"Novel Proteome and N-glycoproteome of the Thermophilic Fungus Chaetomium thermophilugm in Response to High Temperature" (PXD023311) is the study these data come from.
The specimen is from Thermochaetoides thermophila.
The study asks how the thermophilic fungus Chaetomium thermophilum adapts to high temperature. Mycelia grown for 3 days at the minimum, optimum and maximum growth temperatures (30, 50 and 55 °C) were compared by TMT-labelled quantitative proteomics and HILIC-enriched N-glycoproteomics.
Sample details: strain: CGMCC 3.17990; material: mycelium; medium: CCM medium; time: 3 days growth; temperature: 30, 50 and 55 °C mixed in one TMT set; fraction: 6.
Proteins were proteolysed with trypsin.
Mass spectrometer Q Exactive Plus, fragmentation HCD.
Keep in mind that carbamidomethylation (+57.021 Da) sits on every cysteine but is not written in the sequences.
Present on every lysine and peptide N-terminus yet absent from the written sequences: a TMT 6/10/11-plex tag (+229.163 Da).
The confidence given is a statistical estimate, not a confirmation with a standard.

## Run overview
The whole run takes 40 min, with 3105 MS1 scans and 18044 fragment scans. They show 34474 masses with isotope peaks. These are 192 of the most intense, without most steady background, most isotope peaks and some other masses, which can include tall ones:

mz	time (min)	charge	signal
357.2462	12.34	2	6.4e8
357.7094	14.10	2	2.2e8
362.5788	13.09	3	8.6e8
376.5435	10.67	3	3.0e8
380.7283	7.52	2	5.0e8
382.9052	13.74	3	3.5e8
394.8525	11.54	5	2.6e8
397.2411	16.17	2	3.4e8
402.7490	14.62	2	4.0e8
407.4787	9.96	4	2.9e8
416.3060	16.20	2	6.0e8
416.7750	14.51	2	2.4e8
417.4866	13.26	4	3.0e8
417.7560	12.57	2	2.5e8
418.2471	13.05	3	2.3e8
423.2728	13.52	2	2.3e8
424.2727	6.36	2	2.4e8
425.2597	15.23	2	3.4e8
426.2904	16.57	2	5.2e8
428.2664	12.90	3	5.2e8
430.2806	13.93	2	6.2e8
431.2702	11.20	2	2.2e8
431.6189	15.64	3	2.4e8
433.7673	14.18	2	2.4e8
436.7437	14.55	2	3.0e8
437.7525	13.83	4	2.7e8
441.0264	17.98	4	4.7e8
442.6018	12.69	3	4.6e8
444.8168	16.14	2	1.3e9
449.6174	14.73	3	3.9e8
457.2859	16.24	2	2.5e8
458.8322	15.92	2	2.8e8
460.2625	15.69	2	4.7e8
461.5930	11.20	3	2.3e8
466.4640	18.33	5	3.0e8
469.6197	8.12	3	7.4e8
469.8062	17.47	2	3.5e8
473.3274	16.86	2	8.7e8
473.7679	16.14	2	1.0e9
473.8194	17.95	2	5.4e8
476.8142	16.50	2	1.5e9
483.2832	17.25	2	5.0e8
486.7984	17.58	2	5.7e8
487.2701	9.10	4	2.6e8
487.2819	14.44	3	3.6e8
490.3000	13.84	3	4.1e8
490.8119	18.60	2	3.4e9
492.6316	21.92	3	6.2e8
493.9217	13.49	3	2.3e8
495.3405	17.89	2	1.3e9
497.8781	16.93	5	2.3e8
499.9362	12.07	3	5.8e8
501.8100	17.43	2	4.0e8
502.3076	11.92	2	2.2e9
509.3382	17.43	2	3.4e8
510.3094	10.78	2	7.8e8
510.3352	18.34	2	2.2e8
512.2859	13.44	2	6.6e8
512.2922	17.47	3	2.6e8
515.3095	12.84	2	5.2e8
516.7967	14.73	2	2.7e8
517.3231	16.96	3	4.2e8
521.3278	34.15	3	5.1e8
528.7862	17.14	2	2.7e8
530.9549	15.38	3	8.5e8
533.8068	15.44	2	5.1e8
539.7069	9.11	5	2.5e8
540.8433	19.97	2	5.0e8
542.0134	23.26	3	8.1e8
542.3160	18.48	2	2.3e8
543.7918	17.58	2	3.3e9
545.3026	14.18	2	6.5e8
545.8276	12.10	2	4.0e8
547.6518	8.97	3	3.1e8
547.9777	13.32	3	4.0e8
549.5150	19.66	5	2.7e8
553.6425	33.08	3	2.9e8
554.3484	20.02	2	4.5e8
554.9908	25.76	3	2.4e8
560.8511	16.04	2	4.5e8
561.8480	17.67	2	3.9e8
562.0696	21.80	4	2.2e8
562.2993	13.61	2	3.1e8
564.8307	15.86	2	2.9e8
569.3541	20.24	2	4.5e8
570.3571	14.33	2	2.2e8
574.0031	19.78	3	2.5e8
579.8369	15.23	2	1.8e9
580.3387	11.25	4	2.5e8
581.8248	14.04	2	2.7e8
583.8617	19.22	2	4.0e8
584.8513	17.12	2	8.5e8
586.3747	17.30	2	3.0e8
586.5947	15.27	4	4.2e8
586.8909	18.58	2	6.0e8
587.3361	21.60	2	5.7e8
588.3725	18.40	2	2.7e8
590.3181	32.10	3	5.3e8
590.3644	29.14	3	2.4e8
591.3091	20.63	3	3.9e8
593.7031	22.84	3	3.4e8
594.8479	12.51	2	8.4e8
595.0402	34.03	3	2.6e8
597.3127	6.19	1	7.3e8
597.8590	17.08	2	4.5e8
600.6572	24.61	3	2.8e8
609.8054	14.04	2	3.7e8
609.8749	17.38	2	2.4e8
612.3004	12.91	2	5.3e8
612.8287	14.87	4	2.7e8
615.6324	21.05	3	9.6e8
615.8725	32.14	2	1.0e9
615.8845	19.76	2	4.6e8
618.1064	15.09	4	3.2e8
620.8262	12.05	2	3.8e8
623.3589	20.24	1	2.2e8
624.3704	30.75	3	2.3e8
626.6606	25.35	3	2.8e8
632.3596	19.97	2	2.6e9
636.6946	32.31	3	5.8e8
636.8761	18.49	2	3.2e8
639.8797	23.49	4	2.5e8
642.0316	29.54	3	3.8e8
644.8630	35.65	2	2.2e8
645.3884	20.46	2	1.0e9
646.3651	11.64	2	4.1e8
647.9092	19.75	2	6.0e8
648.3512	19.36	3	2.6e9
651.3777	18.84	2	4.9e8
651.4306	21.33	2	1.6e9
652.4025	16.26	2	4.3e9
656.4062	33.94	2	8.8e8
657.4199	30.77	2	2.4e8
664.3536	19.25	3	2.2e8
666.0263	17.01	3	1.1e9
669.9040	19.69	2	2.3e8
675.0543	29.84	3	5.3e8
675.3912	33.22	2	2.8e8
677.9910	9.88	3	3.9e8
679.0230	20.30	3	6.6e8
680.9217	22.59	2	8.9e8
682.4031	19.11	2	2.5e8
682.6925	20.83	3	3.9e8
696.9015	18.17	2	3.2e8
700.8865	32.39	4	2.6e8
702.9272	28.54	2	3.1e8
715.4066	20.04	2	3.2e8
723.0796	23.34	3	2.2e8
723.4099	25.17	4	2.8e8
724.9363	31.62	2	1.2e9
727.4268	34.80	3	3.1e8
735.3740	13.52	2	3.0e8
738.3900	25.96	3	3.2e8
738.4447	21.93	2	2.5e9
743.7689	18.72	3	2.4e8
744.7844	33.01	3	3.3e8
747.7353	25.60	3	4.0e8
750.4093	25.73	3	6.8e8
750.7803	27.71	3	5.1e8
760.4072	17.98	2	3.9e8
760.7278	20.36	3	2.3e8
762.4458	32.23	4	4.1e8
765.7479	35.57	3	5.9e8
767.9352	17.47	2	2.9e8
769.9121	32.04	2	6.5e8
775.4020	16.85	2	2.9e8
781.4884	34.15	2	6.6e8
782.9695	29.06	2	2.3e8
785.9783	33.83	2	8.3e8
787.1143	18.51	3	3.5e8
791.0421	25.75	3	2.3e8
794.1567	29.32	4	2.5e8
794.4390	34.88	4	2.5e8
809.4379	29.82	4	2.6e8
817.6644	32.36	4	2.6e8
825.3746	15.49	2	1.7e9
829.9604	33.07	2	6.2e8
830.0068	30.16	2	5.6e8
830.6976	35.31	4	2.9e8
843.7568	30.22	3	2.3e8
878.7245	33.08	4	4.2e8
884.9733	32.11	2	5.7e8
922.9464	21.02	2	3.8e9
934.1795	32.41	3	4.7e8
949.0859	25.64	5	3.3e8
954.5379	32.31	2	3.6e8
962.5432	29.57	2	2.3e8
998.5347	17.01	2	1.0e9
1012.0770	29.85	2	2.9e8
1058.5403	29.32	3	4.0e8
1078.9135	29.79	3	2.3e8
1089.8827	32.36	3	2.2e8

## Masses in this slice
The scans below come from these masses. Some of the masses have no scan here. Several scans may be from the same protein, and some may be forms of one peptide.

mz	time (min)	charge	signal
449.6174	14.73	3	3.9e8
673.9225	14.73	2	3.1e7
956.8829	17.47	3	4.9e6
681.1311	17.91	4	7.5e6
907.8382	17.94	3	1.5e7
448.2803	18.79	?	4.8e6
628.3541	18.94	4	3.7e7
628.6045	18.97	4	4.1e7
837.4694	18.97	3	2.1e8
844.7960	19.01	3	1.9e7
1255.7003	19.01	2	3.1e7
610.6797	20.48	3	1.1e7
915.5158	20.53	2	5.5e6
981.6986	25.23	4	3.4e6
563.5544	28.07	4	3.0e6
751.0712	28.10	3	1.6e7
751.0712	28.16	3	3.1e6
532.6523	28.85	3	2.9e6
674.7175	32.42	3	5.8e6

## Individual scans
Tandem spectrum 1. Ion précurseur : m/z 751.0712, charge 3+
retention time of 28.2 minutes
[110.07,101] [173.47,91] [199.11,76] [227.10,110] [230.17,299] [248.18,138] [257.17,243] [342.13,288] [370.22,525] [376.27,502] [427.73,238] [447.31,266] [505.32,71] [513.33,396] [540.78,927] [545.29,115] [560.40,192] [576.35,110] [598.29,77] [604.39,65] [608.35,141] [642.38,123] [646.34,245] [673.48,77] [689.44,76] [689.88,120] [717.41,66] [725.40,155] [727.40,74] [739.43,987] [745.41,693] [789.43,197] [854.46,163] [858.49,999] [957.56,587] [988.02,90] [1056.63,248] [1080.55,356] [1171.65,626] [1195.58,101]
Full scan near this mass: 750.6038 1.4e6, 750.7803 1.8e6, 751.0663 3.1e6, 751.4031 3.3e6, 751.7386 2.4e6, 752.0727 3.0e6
What it could be: {"WETVLVVDPEDPEHK": "99%"}
From: Putative mitochondrion protein (CTHT_0058180, G0SCR7, Chaetomium thermophilum)
Peak labels: y1 (376.27); y2 (513.33); y2^2 (257.17); y3 (642.38); y4 (739.43); y4^2 (370.22); y5 (854.46); y5^2 (427.73); y7 (1080.55); y7^2 (540.78); y8 (1195.58); y8^2 (598.29); b2 (545.29); b3 (646.34); b4 (745.41); b5 (858.49); b6 (957.56); b7 (1056.63); b8 (1171.65); b4-H2O (727.40); a4 (717.41); internal PE-CO (199.11); internal PE (227.10); internal DPE (342.13); immonium H (110.07); whole tag (230.17)

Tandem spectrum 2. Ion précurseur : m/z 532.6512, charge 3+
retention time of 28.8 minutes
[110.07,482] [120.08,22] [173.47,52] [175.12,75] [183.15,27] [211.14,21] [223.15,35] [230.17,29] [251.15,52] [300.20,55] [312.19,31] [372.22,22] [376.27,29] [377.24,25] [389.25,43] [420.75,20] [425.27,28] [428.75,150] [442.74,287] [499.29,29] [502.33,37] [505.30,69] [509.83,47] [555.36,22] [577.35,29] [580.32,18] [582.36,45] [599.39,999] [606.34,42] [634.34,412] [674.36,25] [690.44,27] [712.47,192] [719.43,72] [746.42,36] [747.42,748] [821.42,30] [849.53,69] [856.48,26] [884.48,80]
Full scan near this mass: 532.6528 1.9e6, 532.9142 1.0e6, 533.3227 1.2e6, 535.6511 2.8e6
What it could be: {"FQELHLPITLR": "99%"}
From: Uncharacterized protein (CTHT_0038060, G0S898, Chaetomium thermophilum)
Peak labels: y1 (175.12); y3 (389.25); y4 (502.33); y5 (599.39); y5^2 (300.20); y6 (712.47); y7 (849.53); y7^2 (425.27); b1 (377.24); b2 (505.30); b3 (634.34); b4 (747.42); b5 (884.48); b5^2 (442.74); b6^2 (499.29); y3-NH3 (372.22); y5-NH3 (582.36); a3 (606.34); a4 (719.43); a5 (856.48); internal LP-CO (183.15); internal LP (211.14); internal LH-CO (223.15); internal LH (251.15); internal PIT (312.19); immonium H (110.07); immonium F (120.08); whole tag (230.17)

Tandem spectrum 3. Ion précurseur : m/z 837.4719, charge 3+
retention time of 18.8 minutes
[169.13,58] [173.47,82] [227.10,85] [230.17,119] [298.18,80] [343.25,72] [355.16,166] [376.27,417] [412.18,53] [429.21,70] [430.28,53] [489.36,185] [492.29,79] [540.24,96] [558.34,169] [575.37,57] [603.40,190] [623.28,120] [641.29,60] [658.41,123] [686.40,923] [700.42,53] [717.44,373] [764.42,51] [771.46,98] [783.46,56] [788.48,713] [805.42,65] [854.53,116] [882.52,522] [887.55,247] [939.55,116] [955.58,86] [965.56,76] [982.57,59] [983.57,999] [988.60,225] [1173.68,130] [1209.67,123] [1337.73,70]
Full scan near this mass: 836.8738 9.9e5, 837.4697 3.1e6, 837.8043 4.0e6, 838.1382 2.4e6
What it could be: {"ISQQPVTPEQGQTVANNIK": "99%"}
From: GTP-binding protein rho1-like protein (CTHT_0013650, G0S1H8, Chaetomium thermophilum)
Peak labels: y1 (376.27); y2 (489.36); y3 (603.40); y4 (717.44); y5 (788.48); y6 (887.55); y7 (988.60); y9 (1173.68); y12^2 (764.42); b1 (343.25); b2 (430.28); b3 (558.34); b4 (686.40); b5 (783.46); b6 (882.52); b7 (983.57); b9 (1209.67); b10 (1337.73); y4-NH3 (700.42); y5-NH3 (771.46); b7-H2O (965.56); a4 (658.41); a6 (854.53); a7 (955.58); internal PE (227.10); internal PVT (298.18); internal PEQ (355.16); internal PEQG (412.18); internal PEQGQ (540.24); internal PEQGQT (641.29); whole tag (230.17)

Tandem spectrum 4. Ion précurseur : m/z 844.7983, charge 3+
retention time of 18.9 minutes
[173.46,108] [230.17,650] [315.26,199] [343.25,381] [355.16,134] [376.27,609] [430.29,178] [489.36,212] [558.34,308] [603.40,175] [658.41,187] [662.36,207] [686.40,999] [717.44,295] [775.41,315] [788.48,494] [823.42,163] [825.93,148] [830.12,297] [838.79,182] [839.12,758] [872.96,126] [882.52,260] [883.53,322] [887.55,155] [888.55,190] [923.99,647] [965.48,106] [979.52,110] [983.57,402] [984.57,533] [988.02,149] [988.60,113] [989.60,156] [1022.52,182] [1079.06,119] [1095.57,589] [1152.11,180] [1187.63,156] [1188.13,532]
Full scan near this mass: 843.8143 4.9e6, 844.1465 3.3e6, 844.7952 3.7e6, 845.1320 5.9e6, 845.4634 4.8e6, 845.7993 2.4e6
Compared with scan 3, this peptide measures about 21.98 Da heavier. Shared peaks include scan 3's b7, y1, y2, y3, y4, y5, y6 and y7. Moved by the same mass, divided by the ion's charge: that scan's y12^2 to 775.41.
What it could be: {"ISQQPVTPEQGQTVANNIK with a sodium ion in place of a proton (+21.982 Da) (unlocalised)": "90%"}
From: GTP-binding protein rho1-like protein (CTHT_0013650, G0S1H8, Chaetomium thermophilum)
Peak labels: y1 (376.27); y2 (489.36); y3 (603.40); y4 (717.44); y5 (788.48); y6 (887.55); y7 (988.60); y12^2 (775.41); y13^2 (825.93); y15^2 (923.99); y16^2 (988.02); y18^2 (1095.57); b1 (343.25); b2 (430.29); b3 (558.34); b4 (686.40); b6 (882.52); b7 (983.57); y16-NH3^2 (979.52); a1 (315.26); a4 (658.41); prec-H2O^3 (838.79); prec-NH3^3 (839.12); whole tag (230.17)

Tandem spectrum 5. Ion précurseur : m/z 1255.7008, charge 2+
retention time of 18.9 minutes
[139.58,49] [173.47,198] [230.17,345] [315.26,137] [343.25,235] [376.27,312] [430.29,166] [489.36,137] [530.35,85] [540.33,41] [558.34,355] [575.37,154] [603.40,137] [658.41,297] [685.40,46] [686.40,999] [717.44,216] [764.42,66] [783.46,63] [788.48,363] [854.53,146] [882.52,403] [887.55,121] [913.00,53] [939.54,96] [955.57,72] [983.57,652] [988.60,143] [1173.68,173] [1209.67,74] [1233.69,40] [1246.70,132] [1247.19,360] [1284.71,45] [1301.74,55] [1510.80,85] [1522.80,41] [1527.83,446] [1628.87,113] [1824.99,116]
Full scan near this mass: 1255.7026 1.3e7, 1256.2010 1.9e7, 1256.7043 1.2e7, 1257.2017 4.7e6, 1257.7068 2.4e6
Same neutral mass as scan 3, in a different charge state and at about the same time. Shared peaks include that scan's y2, y3, y4, y5, y6, y7, y9 and y12^2.
What it could be: {"ISQQPVTPEQGQTVANNIK": "99%"}
From: GTP-binding protein rho1-like protein (CTHT_0013650, G0S1H8, Chaetomium thermophilum)
Peak labels: y1 (376.27); y2 (489.36); y3 (603.40); y4 (717.44); y5 (788.48); y6 (887.55); y7 (988.60); y9 (1173.68); y10 (1301.74); y12 (1527.83); y12^2 (764.42); y13 (1628.87); y15 (1824.99); y15^2 (913.00); b1 (343.25); b2 (430.29); b3 (558.34); b4 (686.40); b5 (783.46); b6 (882.52); b7 (983.57); b9 (1209.67); b12 (1522.80); y10-NH3 (1284.71); y12-NH3 (1510.80); b3-H2O (540.33); a1 (315.26); a3 (530.35); a4 (658.41); a6 (854.53); a7 (955.57); prec-H2O^2 (1246.70); prec-NH3^2 (1247.19); whole tag (230.17)

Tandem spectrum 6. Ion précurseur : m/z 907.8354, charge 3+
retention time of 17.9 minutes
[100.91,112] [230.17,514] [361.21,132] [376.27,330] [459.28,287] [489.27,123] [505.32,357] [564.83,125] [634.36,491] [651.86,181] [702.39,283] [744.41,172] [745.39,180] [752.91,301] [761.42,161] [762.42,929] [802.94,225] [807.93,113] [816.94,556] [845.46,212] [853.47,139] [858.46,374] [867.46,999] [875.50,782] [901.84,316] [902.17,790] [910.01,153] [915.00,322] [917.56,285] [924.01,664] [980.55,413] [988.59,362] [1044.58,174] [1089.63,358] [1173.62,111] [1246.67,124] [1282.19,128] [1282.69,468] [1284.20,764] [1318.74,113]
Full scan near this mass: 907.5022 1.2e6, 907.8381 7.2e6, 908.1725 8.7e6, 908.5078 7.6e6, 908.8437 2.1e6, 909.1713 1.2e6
What it could be: {"MQAKPNSSTTQTLIQEEK": "99%"}
From: Sm protein B (CTHT_0072980, G0SHQ3, Chaetomium thermophilum)
Peak labels: y1 (376.27); y2 (505.32); y3 (634.36); y4 (762.42); y5 (875.50); y6 (988.59); y7 (1089.63); y9 (1318.74); b1 (361.21); b2 (489.27); b4 (917.56); b4^2 (459.28); b6^2 (564.83); b8^2 (651.86); b9^2 (702.39); b10^2 (752.91); b11^2 (816.94); b12^2 (867.46); b13^2 (924.01); b14^2 (980.55); b15^2 (1044.58); b17^2 (1173.62); y4-H2O (744.41); y4-NH3 (745.39); b11-H2O^2 (807.93); b12-H2O^2 (858.46); b13-H2O^2 (915.00); prec-H2O^3 (901.84); prec-NH3^3 (902.17); whole tag (230.17)

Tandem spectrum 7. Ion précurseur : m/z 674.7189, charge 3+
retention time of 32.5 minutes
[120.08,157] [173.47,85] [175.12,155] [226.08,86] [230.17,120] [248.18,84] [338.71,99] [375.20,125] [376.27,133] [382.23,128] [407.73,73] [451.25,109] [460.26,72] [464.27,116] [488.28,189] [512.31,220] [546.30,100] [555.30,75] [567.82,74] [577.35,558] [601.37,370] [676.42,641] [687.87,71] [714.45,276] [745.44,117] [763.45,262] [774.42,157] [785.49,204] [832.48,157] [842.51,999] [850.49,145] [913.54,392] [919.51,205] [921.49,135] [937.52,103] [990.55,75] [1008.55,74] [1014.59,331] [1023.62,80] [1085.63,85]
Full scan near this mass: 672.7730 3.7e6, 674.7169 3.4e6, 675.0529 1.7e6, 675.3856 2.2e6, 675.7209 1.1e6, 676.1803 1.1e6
What it could be: {"SFLVSSSATAGAIILAER": "99%"}
From: Putative mitochondrion protein (CTHT_0058180, G0SCR7, Chaetomium thermophilum)
Peak labels: y1 (175.12); y3 (375.20); y4 (488.28); y5 (601.37); y6 (714.45); y7 (785.49); y8 (842.51); y9 (913.54); y10 (1014.59); y11 (1085.63); b2 (464.27); b3 (577.35); b4 (676.42); b5 (763.45); b6 (850.49); b7 (937.52); b8 (1008.55); b5-H2O (745.44); b6-H2O (832.48); b7-H2O (919.51); b8-H2O (990.55); immonium F (120.08); whole tag (230.17)

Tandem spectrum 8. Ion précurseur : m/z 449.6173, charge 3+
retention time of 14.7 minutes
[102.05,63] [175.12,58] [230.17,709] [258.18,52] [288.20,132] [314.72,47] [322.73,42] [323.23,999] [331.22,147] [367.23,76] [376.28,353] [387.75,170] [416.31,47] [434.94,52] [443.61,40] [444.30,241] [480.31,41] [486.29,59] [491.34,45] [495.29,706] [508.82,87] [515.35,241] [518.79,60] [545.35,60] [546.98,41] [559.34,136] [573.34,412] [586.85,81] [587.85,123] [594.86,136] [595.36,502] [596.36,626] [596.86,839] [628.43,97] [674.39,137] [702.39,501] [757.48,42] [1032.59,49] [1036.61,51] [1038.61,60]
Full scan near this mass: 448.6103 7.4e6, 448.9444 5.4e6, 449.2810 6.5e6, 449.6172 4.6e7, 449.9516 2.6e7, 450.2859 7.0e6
What it could be: {"TIEELRK": "98%"}
From: GTP-binding protein rho1-like protein (CTHT_0013650, G0S1H8, Chaetomium thermophilum)
Peak labels: y1 (376.28); y3^2 (323.23); y4^2 (387.75); y6^2 (508.82); b1 (331.22); b2 (444.30); b3 (573.34); b4 (702.39); b6^2 (486.29); y2-NH3 (515.35); y2-NH3^2 (258.18); y3-NH3 (628.43); y3-NH3^2 (314.72); y4-NH3 (757.48); a2 (416.31); a3 (545.35); a4 (674.39); prec-H2O^3 (443.61); immonium E (102.05); whole tag (230.17)

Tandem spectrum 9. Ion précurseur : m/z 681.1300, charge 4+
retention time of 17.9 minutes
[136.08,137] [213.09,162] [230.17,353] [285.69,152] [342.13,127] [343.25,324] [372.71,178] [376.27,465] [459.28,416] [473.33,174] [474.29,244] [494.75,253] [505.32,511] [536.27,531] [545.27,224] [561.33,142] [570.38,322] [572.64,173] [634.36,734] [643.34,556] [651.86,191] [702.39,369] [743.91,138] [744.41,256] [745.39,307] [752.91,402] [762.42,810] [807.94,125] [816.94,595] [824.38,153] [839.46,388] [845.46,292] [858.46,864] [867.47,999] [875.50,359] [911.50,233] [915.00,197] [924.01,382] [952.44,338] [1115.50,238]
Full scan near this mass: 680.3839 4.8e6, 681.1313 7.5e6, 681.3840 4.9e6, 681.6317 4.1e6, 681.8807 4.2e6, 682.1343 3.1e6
Same neutral mass as scan 6, at another charge and at about the same time. The peaks in common include scan 6's b11^2, b12^2, b13^2, y1, y2, y3, y4 and y5.
What it could be: {"MQAKPNSSTTQTLIQEEK": "99%"}
From: Sm protein B (CTHT_0072980, G0SHQ3, Chaetomium thermophilum)
Peak labels: y1 (376.27); y2 (505.32); y3 (634.36); y4 (762.42); y5 (875.50); b4^2 (459.28); b8^2 (651.86); b9^2 (702.39); b10^2 (752.91); b11^2 (816.94); b12^2 (867.47); b13^2 (924.01); y4-H2O (744.41); y4-NH3 (745.39); y4-H2O^2 (372.71); b10-H2O^2 (743.91); b11-H2O^2 (807.94); b13-H2O^2 (915.00); whole tag (230.17)

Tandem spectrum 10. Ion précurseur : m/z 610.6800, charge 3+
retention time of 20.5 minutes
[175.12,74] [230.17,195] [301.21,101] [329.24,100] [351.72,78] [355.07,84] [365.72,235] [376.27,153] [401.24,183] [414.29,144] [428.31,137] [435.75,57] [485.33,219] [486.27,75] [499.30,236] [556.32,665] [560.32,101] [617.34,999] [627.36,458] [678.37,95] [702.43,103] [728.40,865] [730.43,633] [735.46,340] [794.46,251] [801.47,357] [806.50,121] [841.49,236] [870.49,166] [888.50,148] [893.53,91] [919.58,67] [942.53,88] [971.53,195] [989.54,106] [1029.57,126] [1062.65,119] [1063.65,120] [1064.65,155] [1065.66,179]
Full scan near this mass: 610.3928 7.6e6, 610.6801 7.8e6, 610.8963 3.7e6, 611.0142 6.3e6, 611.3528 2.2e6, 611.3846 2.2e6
What it could be: {"TTGAGIASTLTAGPGVAR": "99%"}
From: Sm protein B (CTHT_0072980, G0SHQ3, Chaetomium thermophilum)
Peak labels: y1 (175.12); y5 (499.30); y6 (556.32); y7 (627.36); y8 (728.40); y9 (841.49); y10 (942.53); y11 (1029.57); b4 (560.32); b5 (617.34); b6 (730.43); b7 (801.47); b8 (888.50); b9 (989.54); b8-H2O (870.49); b9-H2O (971.53); a6 (702.43); whole tag (230.17)

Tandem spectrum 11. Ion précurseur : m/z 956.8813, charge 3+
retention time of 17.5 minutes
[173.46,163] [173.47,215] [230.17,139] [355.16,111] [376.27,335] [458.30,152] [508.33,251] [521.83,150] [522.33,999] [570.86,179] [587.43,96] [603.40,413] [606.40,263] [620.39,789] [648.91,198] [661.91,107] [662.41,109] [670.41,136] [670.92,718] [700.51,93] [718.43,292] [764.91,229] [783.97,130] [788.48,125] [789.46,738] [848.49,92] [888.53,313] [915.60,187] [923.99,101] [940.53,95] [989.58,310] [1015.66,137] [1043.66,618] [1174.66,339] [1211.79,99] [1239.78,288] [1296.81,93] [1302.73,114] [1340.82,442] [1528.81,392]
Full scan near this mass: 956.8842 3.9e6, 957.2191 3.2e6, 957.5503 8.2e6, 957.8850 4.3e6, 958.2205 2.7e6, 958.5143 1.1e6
What it could be: {"KISQQPVTPEQGQTVAN[+0.9840]NIK": "99%"}
From: GTP-binding protein rho1-like protein (CTHT_0013650, G0S1H8, Chaetomium thermophilum)
Peak labels: y1 (376.27); y3 (603.40); y4 (718.43); y5 (789.46); y6 (888.53); y7 (989.58); y9 (1174.66); y10 (1302.73); y12 (1528.81); y12^2 (764.91); b1 (587.43); b2 (700.51); b4 (915.60); b4^2 (458.30); b5 (1043.66); b5^2 (522.33); b6^2 (570.86); b7 (1239.78); b7^2 (620.39); b8 (1340.82); b8^2 (670.92); b10^2 (783.97); b13^2 (940.53); b8-H2O^2 (661.91); b8-NH3^2 (662.41); a5 (1015.66); a7 (1211.79); internal PEQ (355.16); whole tag (230.17)

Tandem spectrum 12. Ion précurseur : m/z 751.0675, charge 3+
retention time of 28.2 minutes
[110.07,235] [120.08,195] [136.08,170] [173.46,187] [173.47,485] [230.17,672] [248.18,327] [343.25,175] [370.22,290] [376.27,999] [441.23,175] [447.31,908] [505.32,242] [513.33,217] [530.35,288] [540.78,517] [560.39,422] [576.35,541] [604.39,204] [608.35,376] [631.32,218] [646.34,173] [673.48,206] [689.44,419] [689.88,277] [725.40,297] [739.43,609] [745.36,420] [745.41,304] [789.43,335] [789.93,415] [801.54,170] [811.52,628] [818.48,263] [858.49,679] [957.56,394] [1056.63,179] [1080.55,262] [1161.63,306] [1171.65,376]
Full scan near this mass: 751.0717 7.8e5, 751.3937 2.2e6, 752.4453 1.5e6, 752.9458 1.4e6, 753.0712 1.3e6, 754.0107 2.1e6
Same precursor as scan 1 and at about the same time. Shared peaks include that scan's b7, b8, y1, y2, y4, y4^2, y7 and y7^2.
What it could be: {"WETVLVVDPEDPEHK": "99%"}
From: Putative mitochondrion protein (CTHT_0058180, G0SCR7, Chaetomium thermophilum)
Peak labels: y1 (376.27); y2 (513.33); y4 (739.43); y4^2 (370.22); y7 (1080.55); y7^2 (540.78); b3 (646.34); b5 (858.49); b6 (957.56); b7 (1056.63); b8 (1171.65); immonium H (110.07); whole tag (230.17)

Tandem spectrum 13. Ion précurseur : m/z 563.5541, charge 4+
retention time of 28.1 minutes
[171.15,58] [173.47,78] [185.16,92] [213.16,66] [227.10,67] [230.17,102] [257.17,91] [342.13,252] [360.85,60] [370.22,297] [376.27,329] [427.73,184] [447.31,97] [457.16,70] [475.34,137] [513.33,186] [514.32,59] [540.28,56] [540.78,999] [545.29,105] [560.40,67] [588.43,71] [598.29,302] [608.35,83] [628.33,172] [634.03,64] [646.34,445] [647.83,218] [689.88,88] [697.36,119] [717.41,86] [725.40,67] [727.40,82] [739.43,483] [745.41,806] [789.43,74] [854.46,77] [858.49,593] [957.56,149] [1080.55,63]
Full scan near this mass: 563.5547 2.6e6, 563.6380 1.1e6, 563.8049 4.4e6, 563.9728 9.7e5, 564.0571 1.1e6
The same neutral mass as scan 1, at another charge and at about the same time. Recurring here: that scan's y2^2, y4, y4^2, y5, y5^2, y7, y7^2 and y8^2.
What it could be: {"WETVLVVDPEDPEHK": "99%"}
From: Putative mitochondrion protein (CTHT_0058180, G0SCR7, Chaetomium thermophilum)
Peak labels: y1 (376.27); y2 (513.33); y2^2 (257.17); y4 (739.43); y4^2 (370.22); y5 (854.46); y5^2 (427.73); y7 (1080.55); y7^2 (540.78); y7^3 (360.85); y8^2 (598.29); y9^2 (647.83); y10^2 (697.36); b2 (545.29); b3 (646.34); b4 (745.41); b5 (858.49); b6 (957.56); b3-H2O (628.33); b4-H2O (727.40); a4 (717.41); internal VL-CO (185.16); internal VL (213.16); internal PE (227.10); internal DPE (342.13); internal DPED (457.16); whole tag (230.17)

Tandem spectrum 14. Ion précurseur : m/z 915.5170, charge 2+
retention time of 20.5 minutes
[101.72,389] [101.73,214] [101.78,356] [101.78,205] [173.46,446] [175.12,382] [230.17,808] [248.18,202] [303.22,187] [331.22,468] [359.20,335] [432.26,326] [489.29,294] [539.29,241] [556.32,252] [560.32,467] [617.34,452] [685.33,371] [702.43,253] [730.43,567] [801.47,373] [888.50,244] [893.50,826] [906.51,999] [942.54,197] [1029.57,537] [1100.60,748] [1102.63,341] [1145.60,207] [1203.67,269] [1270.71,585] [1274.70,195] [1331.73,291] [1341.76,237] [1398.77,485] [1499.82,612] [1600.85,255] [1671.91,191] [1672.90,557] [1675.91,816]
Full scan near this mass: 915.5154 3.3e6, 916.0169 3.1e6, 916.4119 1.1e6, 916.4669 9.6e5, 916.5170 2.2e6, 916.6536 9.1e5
Same neutral mass as scan 10, in a different charge state and at about the same time. Shared peaks include that scan's b5, b6, b7, b8, y1, y6, y10 and y11.
What it could be: {"TTGAGIASTLTAGPGVAR": "99%"}
From: Sm protein B (CTHT_0072980, G0SHQ3, Chaetomium thermophilum)
Peak labels: y1 (175.12); y6 (556.32); y10 (942.54); y11 (1029.57); y12 (1100.60); y14 (1270.71); y15 (1341.76); y16 (1398.77); y17 (1499.82); b1 (331.22); b2 (432.26); b3 (489.29); b4 (560.32); b5 (617.34); b6 (730.43); b7 (801.47); b8 (888.50); b10 (1102.63); b11 (1203.67); b12 (1274.70); b13 (1331.73); y6-NH3 (539.29); a1 (303.22); a6 (702.43); prec-H2O^2 (906.51); whole tag (230.17)

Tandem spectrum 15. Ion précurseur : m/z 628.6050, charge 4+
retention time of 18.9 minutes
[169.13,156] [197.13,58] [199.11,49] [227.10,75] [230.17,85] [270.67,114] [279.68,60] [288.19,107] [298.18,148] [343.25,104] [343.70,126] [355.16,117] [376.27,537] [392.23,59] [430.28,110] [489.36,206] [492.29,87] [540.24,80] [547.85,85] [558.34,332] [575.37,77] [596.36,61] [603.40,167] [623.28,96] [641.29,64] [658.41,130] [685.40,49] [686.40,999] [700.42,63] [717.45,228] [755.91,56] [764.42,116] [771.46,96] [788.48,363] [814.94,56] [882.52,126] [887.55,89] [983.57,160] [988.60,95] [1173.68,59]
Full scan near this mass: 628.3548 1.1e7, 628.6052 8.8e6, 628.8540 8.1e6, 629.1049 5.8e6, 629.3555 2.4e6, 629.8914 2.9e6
What it could be: {"ISQQPVTPEQGQTVANNIK selected as M+1": "99%"}
From: GTP-binding protein rho1-like protein (CTHT_0013650, G0S1H8, Chaetomium thermophilum)
Peak labels: y1 (376.27); y2 (489.36); y3 (603.40); y4 (717.45); y5 (788.48); y6 (887.55); y7 (988.60); y9 (1173.68); y12^2 (764.42); y13^2 (814.94); b1 (343.25); b2 (430.28); b3 (558.34); b4 (686.40); b6 (882.52); b7 (983.57); y4-NH3 (700.42); y5-NH3 (771.46); y12-NH3^2 (755.91); a4 (658.41); internal PV-CO (169.13); internal PV (197.13); internal TP (199.11); internal PE (227.10); internal PVT (298.18); internal PEQ (355.16); internal PEQGQ (540.24); internal PEQGQT (641.29); whole tag (230.17)

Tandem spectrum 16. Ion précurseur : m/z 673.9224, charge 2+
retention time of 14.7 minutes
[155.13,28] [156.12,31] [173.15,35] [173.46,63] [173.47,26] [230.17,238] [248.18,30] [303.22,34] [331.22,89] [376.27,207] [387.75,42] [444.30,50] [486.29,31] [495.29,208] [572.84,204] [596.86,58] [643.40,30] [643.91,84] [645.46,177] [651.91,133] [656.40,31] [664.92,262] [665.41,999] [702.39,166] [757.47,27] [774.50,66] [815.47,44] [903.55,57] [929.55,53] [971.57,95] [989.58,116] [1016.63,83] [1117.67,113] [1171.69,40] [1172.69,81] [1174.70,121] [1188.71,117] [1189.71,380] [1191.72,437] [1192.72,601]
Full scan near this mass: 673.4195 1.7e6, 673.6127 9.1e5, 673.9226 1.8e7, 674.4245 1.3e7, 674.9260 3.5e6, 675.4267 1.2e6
The same neutral mass as scan 8, in a different charge state and at about the same time. Recurring here: scan 8's b1, b2, b4, b6^2, y1 and y4^2.
What it could be: {"TIEELRK": "99%"}
From: GTP-binding protein rho1-like protein (CTHT_0013650, G0S1H8, Chaetomium thermophilum)
Peak labels: y1 (376.27); y3 (645.46); y4 (774.50); y4^2 (387.75); y5 (903.55); y6 (1016.63); b1 (331.22); b2 (444.30); b4 (702.39); b5 (815.47); b6 (971.57); b6^2 (486.29); y4-NH3 (757.47); a1 (303.22); prec-H2O^2 (664.92); prec-NH3^2 (665.41); whole tag (230.17)

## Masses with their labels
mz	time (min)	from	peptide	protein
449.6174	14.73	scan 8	TIEELRK	GTP-binding protein rho1-like protein (G0S1H8)
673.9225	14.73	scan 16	TIEELRK	GTP-binding protein rho1-like protein (G0S1H8)
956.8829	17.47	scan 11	KISQQPVTPEQGQTVAN[+0.9840]NIK	GTP-binding protein rho1-like protein (G0S1H8)
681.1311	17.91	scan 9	MQAKPNSSTTQTLIQEEK	Sm protein B (G0SHQ3)
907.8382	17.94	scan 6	MQAKPNSSTTQTLIQEEK	Sm protein B (G0SHQ3)
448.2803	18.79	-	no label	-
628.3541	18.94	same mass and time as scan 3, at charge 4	ISQQPVTPEQGQTVANNIK	GTP-binding protein rho1-like protein (G0S1H8)
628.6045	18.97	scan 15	ISQQPVTPEQGQTVANNIK selected as M+1	GTP-binding protein rho1-like protein (G0S1H8)
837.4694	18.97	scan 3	ISQQPVTPEQGQTVANNIK	GTP-binding protein rho1-like protein (G0S1H8)
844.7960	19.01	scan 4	ISQQPVTPEQGQTVANNIK + a sodium ion in place of a proton (+21.982 Da) (site open)	GTP-binding protein rho1-like protein (G0S1H8)
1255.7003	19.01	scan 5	ISQQPVTPEQGQTVANNIK	GTP-binding protein rho1-like protein (G0S1H8)
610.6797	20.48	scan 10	TTGAGIASTLTAGPGVAR	Sm protein B (G0SHQ3)
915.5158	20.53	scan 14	TTGAGIASTLTAGPGVAR	Sm protein B (G0SHQ3)
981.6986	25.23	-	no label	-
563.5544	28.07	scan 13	WETVLVVDPEDPEHK	Putative mitochondrion protein (G0SCR7)
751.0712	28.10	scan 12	WETVLVVDPEDPEHK	Putative mitochondrion protein (G0SCR7)
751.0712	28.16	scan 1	WETVLVVDPEDPEHK	Putative mitochondrion protein (G0SCR7)
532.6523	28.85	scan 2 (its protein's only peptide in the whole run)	FQELHLPITLR	Uncharacterized protein (G0S898) (rests on one peptide)
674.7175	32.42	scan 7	SFLVSSSATAGAIILAER	Putative mitochondrion protein (G0SCR7)

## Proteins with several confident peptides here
- Scans 1, 7, 12 and 13: 2 peptides of Putative mitochondrion protein (CTHT_0058180, G0SCR7, Chaetomium thermophilum). These scans cover residues 54-71 and 180-194 of its 240 residues.
- Scans 3, 4, 5, 8, 11, 15 and 16: 3 peptides of GTP-binding protein rho1-like protein (CTHT_0013650, G0S1H8, Chaetomium thermophilum). These scans cover residues 128-153 of its 194 residues.
- Scans 6, 9, 10 and 14: 2 peptides of Sm protein B (CTHT_0072980, G0SHQ3, Chaetomium thermophilum). These scans cover residues 56-73 and 106-123 of its 211 residues.